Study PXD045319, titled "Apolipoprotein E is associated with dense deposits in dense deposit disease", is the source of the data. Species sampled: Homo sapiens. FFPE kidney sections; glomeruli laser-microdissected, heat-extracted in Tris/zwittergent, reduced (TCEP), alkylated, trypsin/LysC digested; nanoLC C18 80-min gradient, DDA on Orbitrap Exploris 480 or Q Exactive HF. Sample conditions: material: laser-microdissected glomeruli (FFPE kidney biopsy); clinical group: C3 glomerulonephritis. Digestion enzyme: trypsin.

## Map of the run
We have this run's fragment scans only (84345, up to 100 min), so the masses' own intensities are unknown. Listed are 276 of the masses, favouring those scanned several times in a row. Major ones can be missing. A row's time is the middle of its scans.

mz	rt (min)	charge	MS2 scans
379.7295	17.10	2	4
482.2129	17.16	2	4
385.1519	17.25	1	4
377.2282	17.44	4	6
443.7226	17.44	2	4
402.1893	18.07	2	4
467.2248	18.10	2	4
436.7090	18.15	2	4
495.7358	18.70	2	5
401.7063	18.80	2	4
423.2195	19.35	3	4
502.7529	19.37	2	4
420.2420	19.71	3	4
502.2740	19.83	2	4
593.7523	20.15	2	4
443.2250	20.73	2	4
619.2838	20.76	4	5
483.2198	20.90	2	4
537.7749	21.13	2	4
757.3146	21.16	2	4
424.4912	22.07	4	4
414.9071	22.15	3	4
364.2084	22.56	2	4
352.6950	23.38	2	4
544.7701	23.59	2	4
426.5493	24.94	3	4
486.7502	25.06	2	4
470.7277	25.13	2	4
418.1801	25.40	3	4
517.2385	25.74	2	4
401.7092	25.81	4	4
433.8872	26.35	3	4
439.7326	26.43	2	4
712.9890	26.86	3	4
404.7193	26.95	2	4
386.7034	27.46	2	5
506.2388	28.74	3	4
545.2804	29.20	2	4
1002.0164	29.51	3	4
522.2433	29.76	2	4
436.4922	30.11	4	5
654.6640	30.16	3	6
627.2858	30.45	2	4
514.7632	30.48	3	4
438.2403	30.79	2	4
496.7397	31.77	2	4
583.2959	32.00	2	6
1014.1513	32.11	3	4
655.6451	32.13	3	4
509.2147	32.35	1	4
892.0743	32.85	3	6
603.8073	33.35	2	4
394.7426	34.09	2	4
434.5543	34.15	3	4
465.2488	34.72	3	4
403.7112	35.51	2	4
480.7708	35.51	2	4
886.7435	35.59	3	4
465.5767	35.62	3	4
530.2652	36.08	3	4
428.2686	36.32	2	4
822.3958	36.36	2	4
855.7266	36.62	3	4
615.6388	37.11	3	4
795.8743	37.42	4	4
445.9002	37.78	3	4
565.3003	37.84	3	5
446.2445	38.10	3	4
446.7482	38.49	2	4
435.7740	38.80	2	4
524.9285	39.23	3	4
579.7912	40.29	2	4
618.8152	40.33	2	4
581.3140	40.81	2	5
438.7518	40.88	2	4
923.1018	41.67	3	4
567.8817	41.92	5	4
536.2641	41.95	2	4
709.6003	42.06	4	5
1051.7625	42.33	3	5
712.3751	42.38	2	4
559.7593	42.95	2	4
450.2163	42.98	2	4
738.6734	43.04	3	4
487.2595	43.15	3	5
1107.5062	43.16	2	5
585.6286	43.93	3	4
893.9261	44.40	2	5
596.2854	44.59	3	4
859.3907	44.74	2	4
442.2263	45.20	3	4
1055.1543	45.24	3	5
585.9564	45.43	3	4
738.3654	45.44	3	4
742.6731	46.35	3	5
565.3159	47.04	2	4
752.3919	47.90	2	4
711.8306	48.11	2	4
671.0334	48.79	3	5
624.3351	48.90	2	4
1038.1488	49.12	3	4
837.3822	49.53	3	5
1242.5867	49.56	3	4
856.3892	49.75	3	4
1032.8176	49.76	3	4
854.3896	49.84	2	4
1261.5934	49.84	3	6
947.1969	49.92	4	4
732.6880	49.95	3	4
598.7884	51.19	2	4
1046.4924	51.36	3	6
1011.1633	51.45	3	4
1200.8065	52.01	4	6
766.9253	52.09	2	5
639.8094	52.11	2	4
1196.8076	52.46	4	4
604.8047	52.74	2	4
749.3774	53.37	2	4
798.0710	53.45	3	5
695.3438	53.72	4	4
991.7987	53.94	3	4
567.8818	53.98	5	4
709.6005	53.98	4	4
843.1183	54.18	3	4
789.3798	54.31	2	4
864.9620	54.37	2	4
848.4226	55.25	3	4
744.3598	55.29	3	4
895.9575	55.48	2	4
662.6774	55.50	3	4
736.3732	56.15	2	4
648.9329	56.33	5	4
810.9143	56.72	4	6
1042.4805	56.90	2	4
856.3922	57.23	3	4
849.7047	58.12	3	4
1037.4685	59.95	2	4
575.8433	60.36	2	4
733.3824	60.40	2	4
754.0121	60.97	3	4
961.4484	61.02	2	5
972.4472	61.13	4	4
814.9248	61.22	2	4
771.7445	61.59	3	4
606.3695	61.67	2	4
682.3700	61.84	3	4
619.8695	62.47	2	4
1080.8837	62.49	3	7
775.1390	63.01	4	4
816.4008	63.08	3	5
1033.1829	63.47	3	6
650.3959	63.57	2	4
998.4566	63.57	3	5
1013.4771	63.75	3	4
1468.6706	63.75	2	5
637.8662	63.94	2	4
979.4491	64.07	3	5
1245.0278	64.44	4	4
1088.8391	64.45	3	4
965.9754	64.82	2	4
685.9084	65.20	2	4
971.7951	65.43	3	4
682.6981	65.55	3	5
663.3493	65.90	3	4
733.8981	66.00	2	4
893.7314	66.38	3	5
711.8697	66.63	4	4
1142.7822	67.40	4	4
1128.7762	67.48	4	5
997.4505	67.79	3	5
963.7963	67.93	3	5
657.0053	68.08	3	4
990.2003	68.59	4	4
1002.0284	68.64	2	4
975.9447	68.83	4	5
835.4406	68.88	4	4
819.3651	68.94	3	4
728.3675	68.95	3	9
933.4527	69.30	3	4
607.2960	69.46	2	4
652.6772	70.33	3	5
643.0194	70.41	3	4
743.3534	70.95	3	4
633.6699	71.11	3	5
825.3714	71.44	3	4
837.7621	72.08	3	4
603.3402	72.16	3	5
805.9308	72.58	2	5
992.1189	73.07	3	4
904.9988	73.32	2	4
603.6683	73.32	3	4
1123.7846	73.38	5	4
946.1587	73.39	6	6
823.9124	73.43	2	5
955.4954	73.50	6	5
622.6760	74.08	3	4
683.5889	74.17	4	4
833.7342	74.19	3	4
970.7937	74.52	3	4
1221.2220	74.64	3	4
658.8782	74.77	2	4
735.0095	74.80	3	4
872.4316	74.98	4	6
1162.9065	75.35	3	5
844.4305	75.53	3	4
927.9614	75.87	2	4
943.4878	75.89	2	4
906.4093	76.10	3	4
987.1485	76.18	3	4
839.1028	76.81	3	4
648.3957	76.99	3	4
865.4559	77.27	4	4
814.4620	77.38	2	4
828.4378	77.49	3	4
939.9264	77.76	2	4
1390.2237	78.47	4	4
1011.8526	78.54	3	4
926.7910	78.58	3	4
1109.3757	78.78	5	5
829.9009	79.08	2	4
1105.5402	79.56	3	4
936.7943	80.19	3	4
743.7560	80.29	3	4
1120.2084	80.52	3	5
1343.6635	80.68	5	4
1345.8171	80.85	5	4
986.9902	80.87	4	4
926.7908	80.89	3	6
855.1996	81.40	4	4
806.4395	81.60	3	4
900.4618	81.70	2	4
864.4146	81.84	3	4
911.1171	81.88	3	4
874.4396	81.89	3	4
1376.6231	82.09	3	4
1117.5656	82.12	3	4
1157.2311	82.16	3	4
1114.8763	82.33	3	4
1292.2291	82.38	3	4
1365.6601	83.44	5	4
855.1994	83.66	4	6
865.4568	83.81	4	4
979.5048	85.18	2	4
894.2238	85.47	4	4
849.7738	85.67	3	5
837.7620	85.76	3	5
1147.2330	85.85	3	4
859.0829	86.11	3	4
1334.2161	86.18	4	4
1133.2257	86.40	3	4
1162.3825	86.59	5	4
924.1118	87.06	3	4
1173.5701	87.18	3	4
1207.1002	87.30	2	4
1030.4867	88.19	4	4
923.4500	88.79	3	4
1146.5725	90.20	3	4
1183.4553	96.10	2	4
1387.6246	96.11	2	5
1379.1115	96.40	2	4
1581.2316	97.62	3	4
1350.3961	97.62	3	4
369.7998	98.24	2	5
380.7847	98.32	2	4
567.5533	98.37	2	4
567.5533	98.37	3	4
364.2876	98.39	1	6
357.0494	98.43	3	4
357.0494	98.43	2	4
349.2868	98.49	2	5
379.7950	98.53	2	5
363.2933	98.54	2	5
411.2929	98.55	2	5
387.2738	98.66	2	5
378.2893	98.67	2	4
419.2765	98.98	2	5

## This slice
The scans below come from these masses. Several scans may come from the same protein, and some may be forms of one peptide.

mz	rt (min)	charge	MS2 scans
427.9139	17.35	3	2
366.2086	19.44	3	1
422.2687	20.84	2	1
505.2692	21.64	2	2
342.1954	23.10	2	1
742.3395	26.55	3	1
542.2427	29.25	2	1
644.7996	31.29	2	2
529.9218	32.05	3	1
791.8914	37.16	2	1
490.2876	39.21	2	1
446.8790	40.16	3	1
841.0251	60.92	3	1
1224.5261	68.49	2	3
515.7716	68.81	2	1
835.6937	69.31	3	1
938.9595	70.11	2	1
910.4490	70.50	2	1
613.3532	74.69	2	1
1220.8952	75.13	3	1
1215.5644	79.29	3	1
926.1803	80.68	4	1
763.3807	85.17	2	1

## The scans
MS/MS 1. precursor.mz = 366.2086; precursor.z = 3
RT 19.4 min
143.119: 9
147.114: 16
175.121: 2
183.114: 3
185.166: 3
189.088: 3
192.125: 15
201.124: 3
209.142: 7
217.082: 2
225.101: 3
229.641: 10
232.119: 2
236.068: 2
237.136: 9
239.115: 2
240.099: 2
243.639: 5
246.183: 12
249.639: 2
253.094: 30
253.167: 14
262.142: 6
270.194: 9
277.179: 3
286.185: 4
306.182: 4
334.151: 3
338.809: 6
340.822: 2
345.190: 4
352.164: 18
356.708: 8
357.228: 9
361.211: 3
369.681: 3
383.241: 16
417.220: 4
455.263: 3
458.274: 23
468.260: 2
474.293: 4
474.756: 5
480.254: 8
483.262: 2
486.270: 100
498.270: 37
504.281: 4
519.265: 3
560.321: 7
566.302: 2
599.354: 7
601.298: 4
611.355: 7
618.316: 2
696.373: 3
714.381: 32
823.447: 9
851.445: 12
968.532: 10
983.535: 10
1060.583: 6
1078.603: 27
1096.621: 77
Fragment ions: y1 +K (147.114), y2 +V (246.183), y3 +H (383.241), y3(2+) (192.125), y4 +D (498.270), y4(2+) (249.639), y5 +I (611.355), y5(2+) (306.182), y8 +RSE (983.535), b2 +LR (270.194), b3 +S (357.228), b4 +E (486.270), b4(2+) (243.639), b5 +I (599.354), b6 +D (714.381), b7 +H (851.445), y4-H2O (480.254), y8-H2O(2+) (483.262), b2-NH3 (253.167), b4-H2O (468.260), b6-H2O (696.373), b7-H2O(2+) (417.220), a4 (458.274), a7 (823.447), precursor (1096.621), int SE-CO (189.088), int HV-CO (209.142), int SE (217.082), int DH-CO (225.101), int HV (237.136), int DH (253.094), int DHV (352.164)
Possible peptides:
#1 LRSEIDHVK (confident, 99%)

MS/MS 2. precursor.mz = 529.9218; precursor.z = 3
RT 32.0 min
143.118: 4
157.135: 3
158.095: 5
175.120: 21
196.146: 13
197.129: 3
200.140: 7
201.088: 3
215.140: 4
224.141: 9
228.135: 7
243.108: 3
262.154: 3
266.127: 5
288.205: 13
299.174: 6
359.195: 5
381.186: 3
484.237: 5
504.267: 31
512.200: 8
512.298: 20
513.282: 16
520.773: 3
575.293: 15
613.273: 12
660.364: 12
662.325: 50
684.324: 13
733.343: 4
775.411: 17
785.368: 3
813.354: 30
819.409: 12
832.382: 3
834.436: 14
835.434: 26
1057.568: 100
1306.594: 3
Fragment ions: y1 +R (175.120), y2 +S (262.154), y5 +ANQ (575.293), y6 +S (662.325), y7 +L (775.411), b2 +HQ (266.127), b4 +AF (484.237), b5 +E (613.273), b6 +A (684.324), b7 +E (813.354), y1-NH3 (158.095), a7 (785.368)
Possible peptides:
#1 HQAFEAELSANQSR (confident, 99%)

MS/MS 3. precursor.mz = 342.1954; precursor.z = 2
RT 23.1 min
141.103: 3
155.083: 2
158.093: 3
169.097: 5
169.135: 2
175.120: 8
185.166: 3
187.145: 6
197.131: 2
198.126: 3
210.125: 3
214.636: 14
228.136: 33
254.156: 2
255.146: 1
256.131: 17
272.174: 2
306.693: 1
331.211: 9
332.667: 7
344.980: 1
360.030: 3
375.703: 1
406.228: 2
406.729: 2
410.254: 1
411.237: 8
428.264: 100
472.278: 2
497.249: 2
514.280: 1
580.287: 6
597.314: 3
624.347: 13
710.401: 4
Fragment ions: y1 +R (175.120), y2 +P (272.174), y4 +VG (428.264), y4(2+) (214.636), b3 +SAP (256.131), y1-NH3 (158.093), y2-NH3 (255.146), y4-H2O (410.254), y4-NH3 (411.237), a3 (228.136), int AP-CO (141.103), int GP (155.083), int AP (169.097), int PV-CO (169.135), int PV (197.131)
Possible peptides:
#1 SAPVGPR (doubtful, 30%)
#2 other (leaning, 70%)

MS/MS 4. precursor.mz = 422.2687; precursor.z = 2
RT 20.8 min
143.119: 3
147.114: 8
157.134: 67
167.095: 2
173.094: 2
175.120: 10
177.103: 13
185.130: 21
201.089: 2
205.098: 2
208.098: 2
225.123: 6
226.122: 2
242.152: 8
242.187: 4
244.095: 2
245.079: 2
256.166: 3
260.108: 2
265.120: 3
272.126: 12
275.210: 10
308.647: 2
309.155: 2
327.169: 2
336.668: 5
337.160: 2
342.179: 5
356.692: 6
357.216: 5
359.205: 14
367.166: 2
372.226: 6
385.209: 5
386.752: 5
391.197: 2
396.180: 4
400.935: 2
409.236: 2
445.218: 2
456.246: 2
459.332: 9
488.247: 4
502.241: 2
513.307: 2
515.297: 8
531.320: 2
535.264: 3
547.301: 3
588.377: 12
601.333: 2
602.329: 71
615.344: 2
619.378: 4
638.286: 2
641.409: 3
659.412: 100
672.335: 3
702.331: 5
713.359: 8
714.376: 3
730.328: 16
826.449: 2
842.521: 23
Fragment ions: y1 +K (147.114), y2 +K (275.210), y4 +AI (459.332), y5 +E (588.377), y6 +A (659.412), y7(2+) +I (386.752), b2 +AI (185.130), b3 +A (256.166), b4 +E (385.209), b5 +A (456.246), a2 (157.134), a4 (357.216), int AE-CO (173.094), int AE (201.089), int IK (242.187), int AEA (272.126)
Possible peptides:
#1 AIAEAIKK (confident, 99%)

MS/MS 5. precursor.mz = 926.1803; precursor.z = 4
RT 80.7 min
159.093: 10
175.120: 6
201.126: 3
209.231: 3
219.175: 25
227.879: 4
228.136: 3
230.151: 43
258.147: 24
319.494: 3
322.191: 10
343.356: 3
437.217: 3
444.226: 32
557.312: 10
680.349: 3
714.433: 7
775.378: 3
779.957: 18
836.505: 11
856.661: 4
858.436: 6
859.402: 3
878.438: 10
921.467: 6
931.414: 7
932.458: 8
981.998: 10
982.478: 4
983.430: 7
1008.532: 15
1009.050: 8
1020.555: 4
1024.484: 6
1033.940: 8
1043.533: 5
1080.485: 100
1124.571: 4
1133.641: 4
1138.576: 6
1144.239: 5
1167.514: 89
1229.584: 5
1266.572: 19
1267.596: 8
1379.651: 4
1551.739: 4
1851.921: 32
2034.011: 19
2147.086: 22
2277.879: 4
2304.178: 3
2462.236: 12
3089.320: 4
Fragment ions: y1 +R (175.120), y2 +F (322.191), y3 +D (437.217), y8 (983.430), y9 +P (1080.485), y10 +S (1167.514), y11 +V (1266.572), y12 +L (1379.651), b2 +(+57.02)-SL (258.147), b3 +W (444.226), b4 +I (557.312), b9 (1124.571), a2 (230.151), int SL (201.126), immonium W (159.093)
Possible peptides:
#1 (+57.02)-SLWIGYSFLMHTAAGDEGGGQSLVSPGSC(+57.02)LEDFR (doubtful, 35%)
#2 other (leaning, 65%)

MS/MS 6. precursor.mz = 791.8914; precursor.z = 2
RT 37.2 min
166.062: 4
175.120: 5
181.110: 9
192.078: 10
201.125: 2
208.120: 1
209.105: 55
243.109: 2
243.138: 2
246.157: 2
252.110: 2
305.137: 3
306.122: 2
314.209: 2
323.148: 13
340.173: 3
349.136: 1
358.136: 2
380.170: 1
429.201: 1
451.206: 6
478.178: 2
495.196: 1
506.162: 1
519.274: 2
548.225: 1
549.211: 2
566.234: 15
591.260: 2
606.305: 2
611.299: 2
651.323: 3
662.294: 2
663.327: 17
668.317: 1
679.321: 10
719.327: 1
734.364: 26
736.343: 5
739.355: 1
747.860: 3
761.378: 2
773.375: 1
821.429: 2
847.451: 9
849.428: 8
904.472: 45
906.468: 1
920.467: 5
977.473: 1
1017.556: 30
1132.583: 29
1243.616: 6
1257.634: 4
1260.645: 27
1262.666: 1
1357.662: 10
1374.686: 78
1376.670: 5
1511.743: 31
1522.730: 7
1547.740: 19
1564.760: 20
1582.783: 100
Fragment ions: y1 +R (175.120), y2 +A (246.157), y4 +C(+57.02)L (519.274), y5 +S (606.305), y6 +G (663.327), y7 +A (734.364), y8 +L (847.451), y9 +G (904.472), y10 +L (1017.556), y11 +D (1132.583), y12 +Q (1260.645), y13 +N (1374.686), y14 +H (1511.743), b2 +AH (209.105), b3 +N (323.148), b4 +Q (451.206), b5 +D (566.234), b6 +L (679.321), b7 +G (736.343), b8 +L (849.428), b9 +A (920.467), y12-NH3 (1243.616), y13-NH3 (1357.662), y14-NH3(2+) (747.860), b3-H2O (305.137), b3-NH3 (306.122), b5-H2O (548.225), b5-NH3 (549.211), b6-NH3 (662.294), a2 (181.110), a6 (651.323), a8 (821.429), precursor (1582.783), int NQ (243.109), int HN (252.110), int NQD (358.136), int HNQ (380.170), int HNQD (495.196)
Possible peptides:
#1 AHNQDLGLAGSC(+57.02)LAR (confident, 99%)

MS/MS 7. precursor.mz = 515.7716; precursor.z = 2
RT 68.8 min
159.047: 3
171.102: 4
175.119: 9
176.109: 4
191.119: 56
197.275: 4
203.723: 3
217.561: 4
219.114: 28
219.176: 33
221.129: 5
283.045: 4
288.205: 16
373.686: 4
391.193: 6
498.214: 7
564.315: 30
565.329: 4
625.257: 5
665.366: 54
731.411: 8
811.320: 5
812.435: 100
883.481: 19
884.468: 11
Fragment ions: y1 +R (175.119), y2 +L (288.205), y4 +FE (564.315), y5 +T (665.366), y6 +F (812.435), y7 +A (883.481), b2 +FA (219.114), a2 (191.119)
Possible peptides:
#1 FAFTFELR (confident, 99%)

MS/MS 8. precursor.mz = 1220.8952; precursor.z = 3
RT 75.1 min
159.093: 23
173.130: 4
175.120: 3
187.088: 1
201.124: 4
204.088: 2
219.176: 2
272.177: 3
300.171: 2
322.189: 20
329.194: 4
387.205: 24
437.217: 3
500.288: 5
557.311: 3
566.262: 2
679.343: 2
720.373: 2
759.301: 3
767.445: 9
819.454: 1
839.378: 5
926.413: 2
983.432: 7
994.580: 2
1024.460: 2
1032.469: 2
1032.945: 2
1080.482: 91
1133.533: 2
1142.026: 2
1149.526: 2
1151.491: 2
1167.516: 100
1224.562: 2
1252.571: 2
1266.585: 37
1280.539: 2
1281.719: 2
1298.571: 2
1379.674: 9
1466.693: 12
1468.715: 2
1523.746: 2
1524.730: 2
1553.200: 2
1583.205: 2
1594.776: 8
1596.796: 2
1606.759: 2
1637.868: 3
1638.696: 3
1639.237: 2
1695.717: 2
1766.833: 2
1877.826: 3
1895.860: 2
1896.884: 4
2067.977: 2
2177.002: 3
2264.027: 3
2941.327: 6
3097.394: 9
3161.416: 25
Fragment ions: y1 +R (175.120), y2 +F (322.189), y3 +D (437.217), y4 +E (566.262), y5 +L (679.343), y6 +C(+57.02) (839.378), y7 +S (926.413), y8 +G (983.432), y9 +P (1080.482), y10 +S (1167.516), y11 +V (1266.585), y12 +L (1379.674), y13 +S (1466.693), y28 (2941.327), y30 +GY (3161.416), b2 +SL (201.124), b3 +W (387.205), b4 +I (500.288), b5 +G (557.311), b6 +Y (720.373), b13 (1523.746), b14 +A (1594.776), b16 +GD (1766.833), b17 +E (1895.860), y18-NH3 (1877.826), y30-CH4SO (3097.394), b21-H2O (2177.002), b22-H2O (2264.027), a2 (173.130), int LW-CO (272.177), int LW (300.171), immonium W (159.093)
Possible peptides:
#1 SLWIGYSFLM(+15.99)HTAAGDEGGGQSLVSPGSC(+57.02)LEDFR (confident, 99%)

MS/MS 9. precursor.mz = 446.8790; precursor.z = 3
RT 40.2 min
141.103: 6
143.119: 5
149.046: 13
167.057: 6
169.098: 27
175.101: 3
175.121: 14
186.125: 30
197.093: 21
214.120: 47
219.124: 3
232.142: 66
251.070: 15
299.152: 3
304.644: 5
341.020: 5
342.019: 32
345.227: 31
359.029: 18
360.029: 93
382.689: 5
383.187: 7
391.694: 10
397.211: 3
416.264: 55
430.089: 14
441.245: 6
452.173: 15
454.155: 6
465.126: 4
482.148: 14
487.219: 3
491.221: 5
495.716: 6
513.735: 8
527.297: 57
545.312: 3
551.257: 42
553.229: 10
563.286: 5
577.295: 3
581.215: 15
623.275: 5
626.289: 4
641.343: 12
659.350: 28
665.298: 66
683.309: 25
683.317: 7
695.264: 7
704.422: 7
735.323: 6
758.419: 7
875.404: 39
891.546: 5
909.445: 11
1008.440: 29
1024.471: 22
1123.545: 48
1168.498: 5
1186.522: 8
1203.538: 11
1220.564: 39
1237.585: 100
Fragment ions: y1 +R (175.121), y2 +G (232.142), y3 +L (345.227), y4 +A (416.264), y5 +E (545.312), y7 +GG (659.350), y8 +V (758.419), y10(2+) +D(+23.96)E (513.735), b2 +VN (214.120), b4 +VD(+23.96) (452.173), b5 +E (581.215), y5-H2O (527.297), y7-H2O (641.343), y10-H2O (1008.440), b2-NH3 (197.093), a2 (186.125), int NVD(+23.96)E (482.148)
Possible peptides:
#1 VNVDEVGGEALGR plus an aluminium ion in place of three protons (+23.958 Da), site not determined (fairly confident, 90%)

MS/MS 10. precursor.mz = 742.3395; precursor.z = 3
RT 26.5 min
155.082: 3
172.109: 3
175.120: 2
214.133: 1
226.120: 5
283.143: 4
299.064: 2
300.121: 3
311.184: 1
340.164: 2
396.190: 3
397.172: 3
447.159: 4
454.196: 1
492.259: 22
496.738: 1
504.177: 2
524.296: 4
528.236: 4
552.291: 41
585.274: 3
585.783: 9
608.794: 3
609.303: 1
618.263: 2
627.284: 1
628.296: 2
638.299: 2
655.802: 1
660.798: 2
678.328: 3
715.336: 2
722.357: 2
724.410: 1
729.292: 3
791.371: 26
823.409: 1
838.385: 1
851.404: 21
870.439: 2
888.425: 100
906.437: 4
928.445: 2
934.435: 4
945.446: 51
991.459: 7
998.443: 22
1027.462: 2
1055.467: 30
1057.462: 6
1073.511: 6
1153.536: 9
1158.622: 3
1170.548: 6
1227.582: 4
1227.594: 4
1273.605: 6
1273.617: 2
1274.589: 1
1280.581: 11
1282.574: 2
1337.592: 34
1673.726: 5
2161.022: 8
Fragment ions: y1 +R (175.120), y4 +P(+15.99)GF (492.259), y6 +GE (678.328), y7 +P(+15.99) (791.371), y7(2+) (396.190), y8 +P (888.425), y9 +G (945.446), y10 +Q (1073.511), y11 +P (1170.548), y11(2+) (585.783), y12 +G (1227.582), y16 (1673.726), b2 +RG (214.133), b3 +P (311.184), b6 +P(+15.99)GA (552.291), b8 +P(+15.99)G (722.357), b9 +E (851.404), b10 +M(+15.99) (998.443), b11 +G (1055.467), b11(2+) (528.236), b13 +PQ (1280.581), b14 +G (1337.592), y11-NH3 (1153.536), b11-CH4SO (991.459), b14-CH4SO (1273.605), b14-NH3(2+) (660.798), a6 (524.296), a9 (823.409), a11 (1027.462), int GP (155.082), int PQ (226.120), int GPQ (283.143), int P(+15.99)GE (300.121), int GPQG (340.164), int PP(+15.99)GE (397.172), int P(+15.99)GEM(+15.99) (447.159), int P(+15.99)GEM(+15.99)G (504.177)
Possible peptides:
#1 RGPP(+15.99)GAP(+15.99)GEM(+15.99)GPQGPP(+15.99)GEP(+15.99)GFR (leaning, 70%)
#2 other (doubtful, 30%)

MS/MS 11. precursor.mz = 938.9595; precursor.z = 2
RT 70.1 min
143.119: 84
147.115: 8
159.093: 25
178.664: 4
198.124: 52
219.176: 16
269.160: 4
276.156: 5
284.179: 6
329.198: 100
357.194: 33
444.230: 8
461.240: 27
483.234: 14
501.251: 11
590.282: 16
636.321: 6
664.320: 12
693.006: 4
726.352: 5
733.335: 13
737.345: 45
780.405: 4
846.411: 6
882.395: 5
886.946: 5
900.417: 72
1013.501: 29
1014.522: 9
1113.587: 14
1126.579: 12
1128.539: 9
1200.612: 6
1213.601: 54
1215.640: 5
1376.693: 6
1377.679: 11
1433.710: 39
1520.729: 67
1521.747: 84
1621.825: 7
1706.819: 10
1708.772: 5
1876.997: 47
Fragment ions: y1 +K (147.115), y2 +E (276.156), y4 +GQ (461.240), y5 +E (590.282), y6 +F (737.345), y7 +Y (900.417), y8 +L (1013.501), y9 +L (1126.579), y10 +S (1213.601), y11 +Y (1376.693), y12 +G (1433.710), y13 +S (1520.729), y14 +W (1706.819), b2 +(+57.02)-LW (357.194), b3 +S (444.230), b4 +G (501.251), b5 +Y (664.320), y7-H2O (882.395), b4-H2O (483.234), b6-H2O (733.335), b7-H2O (846.411), a1 (143.119), a2 (329.198), a5 (636.321), immonium W (159.093)
Possible peptides:
#1 (+57.02)-LWSGYSLLYFEGQEK (fairly confident, 85%)
#2 other (doubtful, 15%)

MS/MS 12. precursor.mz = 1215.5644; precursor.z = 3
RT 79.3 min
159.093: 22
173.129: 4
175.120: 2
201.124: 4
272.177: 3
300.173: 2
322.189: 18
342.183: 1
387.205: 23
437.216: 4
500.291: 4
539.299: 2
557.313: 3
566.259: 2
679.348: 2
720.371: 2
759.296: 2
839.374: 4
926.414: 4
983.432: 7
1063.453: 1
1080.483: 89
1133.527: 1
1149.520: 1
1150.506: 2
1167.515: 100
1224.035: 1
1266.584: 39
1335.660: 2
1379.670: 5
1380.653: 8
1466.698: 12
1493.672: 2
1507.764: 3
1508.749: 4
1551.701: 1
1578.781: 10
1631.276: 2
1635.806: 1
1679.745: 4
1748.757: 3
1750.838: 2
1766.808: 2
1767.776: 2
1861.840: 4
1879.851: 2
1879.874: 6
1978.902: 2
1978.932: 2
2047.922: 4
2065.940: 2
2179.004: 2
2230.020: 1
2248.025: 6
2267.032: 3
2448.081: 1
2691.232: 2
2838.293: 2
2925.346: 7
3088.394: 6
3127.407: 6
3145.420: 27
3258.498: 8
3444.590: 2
Against scan 8, the neutral mass is about 15.99 Da lighter. The peaks in common include that scan's y6, y7, y8, y9, y10, y11, y12 and y13. Shifted by that mass: scan 8's b13 to 1507.764, b14 to 1578.781, b16 to 1750.838, b17 to 1879.874, y28 to 2925.346.
Fragment ions: y1 +R (175.120), y2 +F (322.189), y3 +D (437.216), y4 +E (566.259), y5 +L (679.348), y6 +C(+57.02) (839.374), y7 +S (926.414), y8 +G (983.432), y9 +P (1080.483), y10 +S (1167.515), y11 +V (1266.584), y12 +L (1379.670), y13 +S (1466.698), y26 (2691.232), y27 +F (2838.293), y28 +S (2925.346), y29 +Y (3088.394), y30 +G (3145.420), y31 +I (3258.498), y32 +W (3444.590), b2 +SL (201.124), b3 +W (387.205), b4 +I (500.291), b5 +G (557.313), b6 +Y (720.371), b11 (1335.660), b13 +TA (1507.764), b14 +A (1578.781), b15 +G (1635.806), b16 +D (1750.838), b17 +E (1879.874), b21 (2179.004), b22(2+) +S (1133.527), y9-NH3 (1063.453), y30-H2O (3127.407), b5-H2O (539.299), b22-H2O (2248.025), a2 (173.129), int LW-CO (272.177), int LW (300.173), immonium W (159.093)
Possible peptides:
#1 SLWIGYSFLMHTAAGDEGGGQSLVSPGSC(+57.02)LEDFR (confident, 99%)

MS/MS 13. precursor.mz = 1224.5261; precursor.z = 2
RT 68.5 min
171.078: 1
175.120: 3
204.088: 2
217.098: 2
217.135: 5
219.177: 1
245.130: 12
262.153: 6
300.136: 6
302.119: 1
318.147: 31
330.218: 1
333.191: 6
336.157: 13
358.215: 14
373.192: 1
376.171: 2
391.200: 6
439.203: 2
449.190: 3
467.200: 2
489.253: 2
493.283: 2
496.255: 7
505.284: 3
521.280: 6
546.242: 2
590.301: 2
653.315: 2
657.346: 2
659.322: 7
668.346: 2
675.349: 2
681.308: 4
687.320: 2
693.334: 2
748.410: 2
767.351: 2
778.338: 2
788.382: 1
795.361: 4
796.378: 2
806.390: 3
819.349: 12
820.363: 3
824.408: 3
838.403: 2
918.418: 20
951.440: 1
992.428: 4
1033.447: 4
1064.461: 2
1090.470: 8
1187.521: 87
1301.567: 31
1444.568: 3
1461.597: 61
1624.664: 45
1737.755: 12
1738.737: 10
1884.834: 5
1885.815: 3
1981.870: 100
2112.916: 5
Fragment ions: y1 +R (175.120), y2 +S (262.153), y3 +A (333.191), y4 +Y (496.255), y5 +Y (659.322), y6 +C(+57.02) (819.349), y7 +V (918.418), y8 +D (1033.447), y9 +G (1090.470), y10 +P (1187.521), y11 +N (1301.567), y12 +C(+57.02) (1461.597), y13 +Y (1624.664), y14 +L (1737.755), y15 +F (1884.834), y16 +P (1981.870), y17 +M (2112.916), b3 +FST (336.157), b4 +M (467.200), b7 +PFL (824.408), y2-NH3 (245.130), y12-NH3 (1444.568), b2-H2O (217.098), b3-H2O (318.147), b4-H2O (449.190), b5-H2O (546.242), b7-H2O (806.390), a4 (439.203), int PFL (358.215), int MPF (376.171), int MPFL (489.253), int PFLY (521.280), int PFLYC(+57.02) (681.308)
Possible peptides:
#1 FSTMPFLYC(+57.02)NPGDVC(+57.02)YYASR (confident, 99%)

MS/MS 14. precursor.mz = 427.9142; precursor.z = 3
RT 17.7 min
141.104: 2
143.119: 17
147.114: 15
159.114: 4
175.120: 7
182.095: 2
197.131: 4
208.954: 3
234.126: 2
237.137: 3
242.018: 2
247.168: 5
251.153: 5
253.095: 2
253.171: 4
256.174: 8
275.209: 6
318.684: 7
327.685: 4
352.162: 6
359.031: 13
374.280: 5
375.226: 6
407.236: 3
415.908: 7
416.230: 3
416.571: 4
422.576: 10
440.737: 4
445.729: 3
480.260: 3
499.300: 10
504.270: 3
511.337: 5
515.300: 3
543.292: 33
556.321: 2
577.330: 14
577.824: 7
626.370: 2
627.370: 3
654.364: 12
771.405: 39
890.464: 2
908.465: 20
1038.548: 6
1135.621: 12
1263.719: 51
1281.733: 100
Fragment ions: y1 +K (147.114), y2 +K (275.209), y3 +V (374.280), y4 +H (511.337), y4(2+) (256.174), y5 +D (626.370), y9(2+) (556.321), b4 (543.292), b6 +ID (771.405), b7 +H (908.465), b8(2+) +V (504.270), b9 +K (1135.621), b7-H2O (890.464), b7-H2O(2+) (445.729), a1 (143.119), a4 (515.300), precursor (1281.733), int DHV (352.162), int DHVK (480.260)
Possible peptides:
#1 (+57.02)-LRSEIDHVKK (leaning, 80%)
#2 other (doubtful, 20%)

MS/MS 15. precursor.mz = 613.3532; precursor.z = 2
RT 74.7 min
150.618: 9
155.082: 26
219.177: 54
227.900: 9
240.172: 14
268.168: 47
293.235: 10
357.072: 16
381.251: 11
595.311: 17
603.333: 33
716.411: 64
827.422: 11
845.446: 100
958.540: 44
Fragment ions: y7 (716.411), y8 +E (845.446), y9 +L (958.540), b2 +GP (155.082), b3 +L (268.168), b4 +L (381.251), a3 (240.172)
Possible peptides:
#1 GPLLESLGGRAR (fairly confident, 90%)

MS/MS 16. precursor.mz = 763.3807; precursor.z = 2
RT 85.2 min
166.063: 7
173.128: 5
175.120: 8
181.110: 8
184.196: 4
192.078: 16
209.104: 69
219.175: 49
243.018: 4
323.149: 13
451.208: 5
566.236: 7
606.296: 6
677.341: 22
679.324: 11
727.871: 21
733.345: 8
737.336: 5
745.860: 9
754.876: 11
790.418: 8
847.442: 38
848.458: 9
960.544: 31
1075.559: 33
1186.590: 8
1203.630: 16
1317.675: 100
Relative to scan 6, the neutral mass is about 57.02 Da lighter. Recurring here: that scan's b2, b3, b4, b5, b6 and y1. Moved by the same mass: scan 6's y6 to 606.296, y7 to 677.341, y8 to 790.418, y9 to 847.442, y10 to 960.544.
Fragment ions: y1 +R (175.120), y6 (606.296), y7 +A (677.341), y8 +L (790.418), y9 +G (847.442), y10 +L (960.544), y11 +D (1075.559), y12 +Q (1203.630), y13 +N (1317.675), y14(2+) +H (727.871), b2 +AH (209.104), b3 +N (323.149), b4 +Q (451.208), b5 +D (566.236), b6 +L (679.324), y12-NH3 (1186.590), a2 (181.110), precursor-NH3(2+) (754.876)
Possible peptides:
#1 AHNQDLGLAGSCLAR (confident, 99%)

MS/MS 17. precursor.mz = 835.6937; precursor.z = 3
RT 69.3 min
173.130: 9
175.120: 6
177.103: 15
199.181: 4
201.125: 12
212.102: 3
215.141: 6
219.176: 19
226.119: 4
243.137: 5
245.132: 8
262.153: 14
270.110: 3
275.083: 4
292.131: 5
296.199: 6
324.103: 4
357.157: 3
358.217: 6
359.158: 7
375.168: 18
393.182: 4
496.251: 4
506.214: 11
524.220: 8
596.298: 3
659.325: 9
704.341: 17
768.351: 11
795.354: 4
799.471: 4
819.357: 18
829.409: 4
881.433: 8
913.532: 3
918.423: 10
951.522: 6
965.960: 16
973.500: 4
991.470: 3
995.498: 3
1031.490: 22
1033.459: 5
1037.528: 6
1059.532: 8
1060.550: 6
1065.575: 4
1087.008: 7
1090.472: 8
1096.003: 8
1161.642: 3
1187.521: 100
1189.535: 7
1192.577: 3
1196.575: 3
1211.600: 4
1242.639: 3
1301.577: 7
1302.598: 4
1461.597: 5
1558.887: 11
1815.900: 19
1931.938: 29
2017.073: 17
Against scan 13, this peptide measures about 57.02 Da heavier. The peaks in common include scan 13's y5, y6, y7, y8, y9, y10, y11 and y12. Moved by the same mass: that scan's b3 to 393.182, b4 to 524.220, b7 to 881.433.
Fragment ions: y1 +R (175.120), y2 +S (262.153), y4 +YA (496.251), y5 +Y (659.325), y6 +C(+57.02) (819.357), y7 +V (918.423), y8 +D (1033.459), y9 +G (1090.472), y10 +P (1187.521), y11 +N (1301.577), y12 +C(+57.02) (1461.597), b2 +(+57.02)-FS (292.131), b3 +T (393.182), b4 +M (524.220), b6 +PF (768.351), b7 +L (881.433), b3-H2O (375.168), b4-H2O (506.214), a1 (177.103), int PF (245.132), int PGD (270.110), int C(+57.02)N (275.083), int YC(+57.02) (324.103), int PFL (358.217), int PFLYC(+57.02)N (795.354)
Possible peptides:
#1 (+57.02)-FSTMPFLYC(+57.02)NPGDVC(+57.02)YYASR (leaning, 70%)
#2 other (doubtful, 30%)

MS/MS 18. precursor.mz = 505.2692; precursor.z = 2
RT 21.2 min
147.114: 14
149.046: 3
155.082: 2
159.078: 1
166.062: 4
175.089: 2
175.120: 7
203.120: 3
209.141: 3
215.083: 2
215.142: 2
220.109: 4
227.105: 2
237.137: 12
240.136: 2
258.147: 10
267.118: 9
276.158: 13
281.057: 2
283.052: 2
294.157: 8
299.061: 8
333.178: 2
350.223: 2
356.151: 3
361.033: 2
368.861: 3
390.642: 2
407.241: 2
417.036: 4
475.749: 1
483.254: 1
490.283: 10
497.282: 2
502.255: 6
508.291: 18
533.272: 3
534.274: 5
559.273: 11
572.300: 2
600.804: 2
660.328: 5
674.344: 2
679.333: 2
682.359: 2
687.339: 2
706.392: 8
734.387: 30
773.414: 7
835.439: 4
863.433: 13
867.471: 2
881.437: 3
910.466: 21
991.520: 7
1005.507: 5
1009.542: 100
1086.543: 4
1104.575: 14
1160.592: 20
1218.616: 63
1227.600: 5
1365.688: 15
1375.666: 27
Fragment ions: none made
Possible peptides: unassigned

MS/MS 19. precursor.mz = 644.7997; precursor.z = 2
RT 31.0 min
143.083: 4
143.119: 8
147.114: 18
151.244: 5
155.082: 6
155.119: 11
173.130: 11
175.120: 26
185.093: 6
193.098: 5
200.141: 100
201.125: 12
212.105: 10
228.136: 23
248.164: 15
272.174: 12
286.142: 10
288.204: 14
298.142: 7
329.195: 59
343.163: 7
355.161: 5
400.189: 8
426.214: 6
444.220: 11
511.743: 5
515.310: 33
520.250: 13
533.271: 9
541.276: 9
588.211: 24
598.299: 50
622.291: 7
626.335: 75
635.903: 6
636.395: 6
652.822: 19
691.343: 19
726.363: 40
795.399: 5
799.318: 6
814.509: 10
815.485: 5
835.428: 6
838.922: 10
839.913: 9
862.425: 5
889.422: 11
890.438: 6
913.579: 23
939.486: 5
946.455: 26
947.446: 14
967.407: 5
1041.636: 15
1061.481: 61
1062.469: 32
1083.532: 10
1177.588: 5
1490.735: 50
Fragment ions: y1 +R (175.120), y2 +P (272.174), y3 +G (329.195), y4 +D (444.220), y5 +P (541.276), y6 +G (598.299), y7 +Q (726.363), y8 +Y (889.422), y9 +G (946.455), y10 +D (1061.481), b2 +(+57.02)-GL (228.136), b3 +D (343.163), b4 +G (400.189), y4-H2O (426.214), a2 (200.141), int GP (155.082), int LDG (286.142)
Possible peptides:
#1 (+57.02)-GLDGYQGPDGPR (leaning, 65%)
#2 other (doubtful, 35%)

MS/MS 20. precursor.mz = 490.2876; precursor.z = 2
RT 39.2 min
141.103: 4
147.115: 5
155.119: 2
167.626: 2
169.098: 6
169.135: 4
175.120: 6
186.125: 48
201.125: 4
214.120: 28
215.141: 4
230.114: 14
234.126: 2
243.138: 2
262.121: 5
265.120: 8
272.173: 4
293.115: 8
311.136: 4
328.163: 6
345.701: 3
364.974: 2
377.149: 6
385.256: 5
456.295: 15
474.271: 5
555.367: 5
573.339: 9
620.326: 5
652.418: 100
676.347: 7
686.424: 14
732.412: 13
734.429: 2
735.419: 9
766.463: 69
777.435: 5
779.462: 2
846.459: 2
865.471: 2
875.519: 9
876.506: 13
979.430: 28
Fragment ions: y1 +R (175.120), y2 +P (272.173), y3 +L (385.256), y4 +A (456.295), y5 +V (555.367), y6 +P (652.418), y7 +N (766.463), b2 +NV (214.120), b3 +N (328.163), b3-NH3 (311.136), a2 (186.125)
Possible peptides:
#1 NVNPVALPR (confident, 99%)

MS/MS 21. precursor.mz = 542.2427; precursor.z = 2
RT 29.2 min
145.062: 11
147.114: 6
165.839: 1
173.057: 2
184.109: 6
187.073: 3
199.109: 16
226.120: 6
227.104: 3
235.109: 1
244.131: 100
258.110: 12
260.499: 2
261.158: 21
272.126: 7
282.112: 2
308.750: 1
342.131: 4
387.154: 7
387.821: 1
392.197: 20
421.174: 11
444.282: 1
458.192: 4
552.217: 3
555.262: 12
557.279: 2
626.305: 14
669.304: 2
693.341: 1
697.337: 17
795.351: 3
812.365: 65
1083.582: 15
Fragment ions: y1 +K (147.114), y2 +N (261.158), y3 +M (392.197), y4 +Y (555.262), y5 +A (626.305), y6 +A (697.337), y7 +D (812.365), b1 +(+57.02)-D (173.057), b2 +V (272.126), b3 +D (387.154), b4 +A (458.192), a1 (145.062), a2 (244.131), int DA (187.073), int AY (235.109), int DAA (258.110), int DAAY (421.174)
Possible peptides:
#1 (+57.02)-DVDAAYMNK (leaning, 75%)
#2 other (doubtful, 25%)

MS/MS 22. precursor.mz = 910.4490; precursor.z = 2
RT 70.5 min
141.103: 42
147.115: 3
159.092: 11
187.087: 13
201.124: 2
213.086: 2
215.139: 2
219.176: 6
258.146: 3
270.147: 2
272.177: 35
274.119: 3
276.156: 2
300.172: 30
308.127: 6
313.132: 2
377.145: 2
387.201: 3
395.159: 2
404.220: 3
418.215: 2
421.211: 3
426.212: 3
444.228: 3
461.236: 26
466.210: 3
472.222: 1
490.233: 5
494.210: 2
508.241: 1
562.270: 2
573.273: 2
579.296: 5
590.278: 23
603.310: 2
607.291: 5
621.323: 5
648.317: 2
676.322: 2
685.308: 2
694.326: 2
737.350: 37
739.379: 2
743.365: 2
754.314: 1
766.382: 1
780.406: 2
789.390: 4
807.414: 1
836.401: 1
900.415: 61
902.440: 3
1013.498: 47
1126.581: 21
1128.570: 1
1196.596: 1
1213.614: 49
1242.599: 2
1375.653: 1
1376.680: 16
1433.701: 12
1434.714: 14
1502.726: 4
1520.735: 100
Compared with scan 11, the neutral mass is about 57.02 Da lighter. The peaks in common include that scan's y6, y7, y8, y9, y10, y11, y12 and y13. Shifted by that mass: scan 11's b2 to 300.172, b3 to 387.201, b4 to 444.228, b5 to 607.291.
Fragment ions: y1 +K (147.115), y2 +E (276.156), y3 +Q (404.220), y4 +G (461.236), y5 +E (590.278), y6 +F (737.350), y7 +Y (900.415), y8 +L (1013.498), y9 +L (1126.581), y10 +S (1213.614), y11 +Y (1376.680), y12 +G (1433.701), y13 +S (1520.735), b2 +LW (300.172), b3 +S (387.201), b4 +G (444.228), b5 +Y (607.291), b6 +S (694.326), b7 +L (807.414), y2-H2O (258.146), y10-NH3 (1196.596), y13-H2O (1502.726), b4-H2O (426.212), b6-H2O (676.322), b7-H2O (789.390), a2 (272.177), a5 (579.296), int SL (201.124), int WS (274.119), int SGY (308.127), int SGYS (395.159), int GYSL (421.211), int WSGY (494.210), immonium W (159.092), y12 M+1 (1434.714)
Possible peptides:
#1 LWSGYSLLYFEGQEK (confident, 99%)

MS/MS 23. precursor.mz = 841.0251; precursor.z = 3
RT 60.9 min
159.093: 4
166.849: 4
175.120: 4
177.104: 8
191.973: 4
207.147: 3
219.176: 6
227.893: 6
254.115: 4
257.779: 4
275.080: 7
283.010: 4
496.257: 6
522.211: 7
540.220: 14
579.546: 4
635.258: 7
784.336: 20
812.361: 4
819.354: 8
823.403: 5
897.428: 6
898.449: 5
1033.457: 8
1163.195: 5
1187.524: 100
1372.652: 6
Fragment ions: y1 +R (175.120), y4 +YAS (496.257), y6 +C(+57.02)Y (819.354), y8 +DV (1033.457), y10 +PG (1187.524), b4 (540.220), b6 +PF (784.336), b7 +L (897.428), b4-H2O (522.211), a1 (177.104)
Possible peptides:
#1 (+57.02)-FSTM(+15.99)PFLYC(+57.02)NPGDVC(+57.02)YYASR (tentative, 40%)
#2 other (tentative, 60%)

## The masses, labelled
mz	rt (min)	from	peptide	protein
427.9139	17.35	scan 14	(+57.02)-LRSEIDHVKK (uncertain)	KRT6A (or a close relative), a contaminant, if the peptide is right
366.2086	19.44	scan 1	LRSEIDHVK	KRT6A (or a close relative), a contaminant
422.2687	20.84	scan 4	AIAEAIKK	FAM25A
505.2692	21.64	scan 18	unknown	-
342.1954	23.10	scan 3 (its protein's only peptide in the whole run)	SAPVGPR (only a guess)	RIMS2, if the peptide is right (rests on one peptide)
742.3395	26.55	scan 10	RGPP(+15.99)GAP(+15.99)GEM(+15.99)GPQGPP(+15.99)GEP(+15.99)GFR (uncertain)	COL4A2, if the peptide is right
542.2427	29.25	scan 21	(+57.02)-DVDAAYMNK (uncertain)	KRT6A (or a close relative), a contaminant, if the peptide is right
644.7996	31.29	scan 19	(+57.02)-GLDGYQGPDGPR (uncertain)	COL4A2, if the peptide is right
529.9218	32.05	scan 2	HQAFEAELSANQSR	SPTAN1
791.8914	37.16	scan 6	AHNQDLGLAGSC(+57.02)LAR	COL4A2
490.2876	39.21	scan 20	NVNPVALPR	CTSG
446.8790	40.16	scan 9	VNVDEVGGEALGR and an aluminium ion in place of three protons (+23.958 Da), position not fixed by the fragments	HBB (or a close relative)
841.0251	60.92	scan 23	(+57.02)-FSTM(+15.99)PFLYC(+57.02)NPGDVC(+57.02)YYASR (only a guess)	COL4A2, if the peptide is right
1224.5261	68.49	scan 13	FSTMPFLYC(+57.02)NPGDVC(+57.02)YYASR	COL4A2
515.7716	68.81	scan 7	FAFTFELR	CPA4
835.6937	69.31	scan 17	(+57.02)-FSTMPFLYC(+57.02)NPGDVC(+57.02)YYASR (uncertain)	COL4A2, if the peptide is right
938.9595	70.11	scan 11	(+57.02)-LWSGYSLLYFEGQEK	COL4A2
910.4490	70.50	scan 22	LWSGYSLLYFEGQEK	COL4A2
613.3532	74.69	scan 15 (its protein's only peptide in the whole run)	GPLLESLGGRAR	SPEG (rests on one peptide)
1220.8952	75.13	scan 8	SLWIGYSFLM(+15.99)HTAAGDEGGGQSLVSPGSC(+57.02)LEDFR	COL4A2
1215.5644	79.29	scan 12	SLWIGYSFLMHTAAGDEGGGQSLVSPGSC(+57.02)LEDFR	COL4A2
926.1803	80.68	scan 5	(+57.02)-SLWIGYSFLMHTAAGDEGGGQSLVSPGSC(+57.02)LEDFR (only a guess)	COL4A2, if the peptide is right
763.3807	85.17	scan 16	AHNQDLGLAGSCLAR	COL4A2

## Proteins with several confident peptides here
- Scans 6, 8, 11, 12, 13, 16 and 22: 4 peptides of Collagen alpha-2(IV) chain (COL4A2, P08572). These scans cover residues 1511-1560 and 1618-1651 of its 1712 residues. Scans 5, 10, 17, 19 and 23 may belong here too.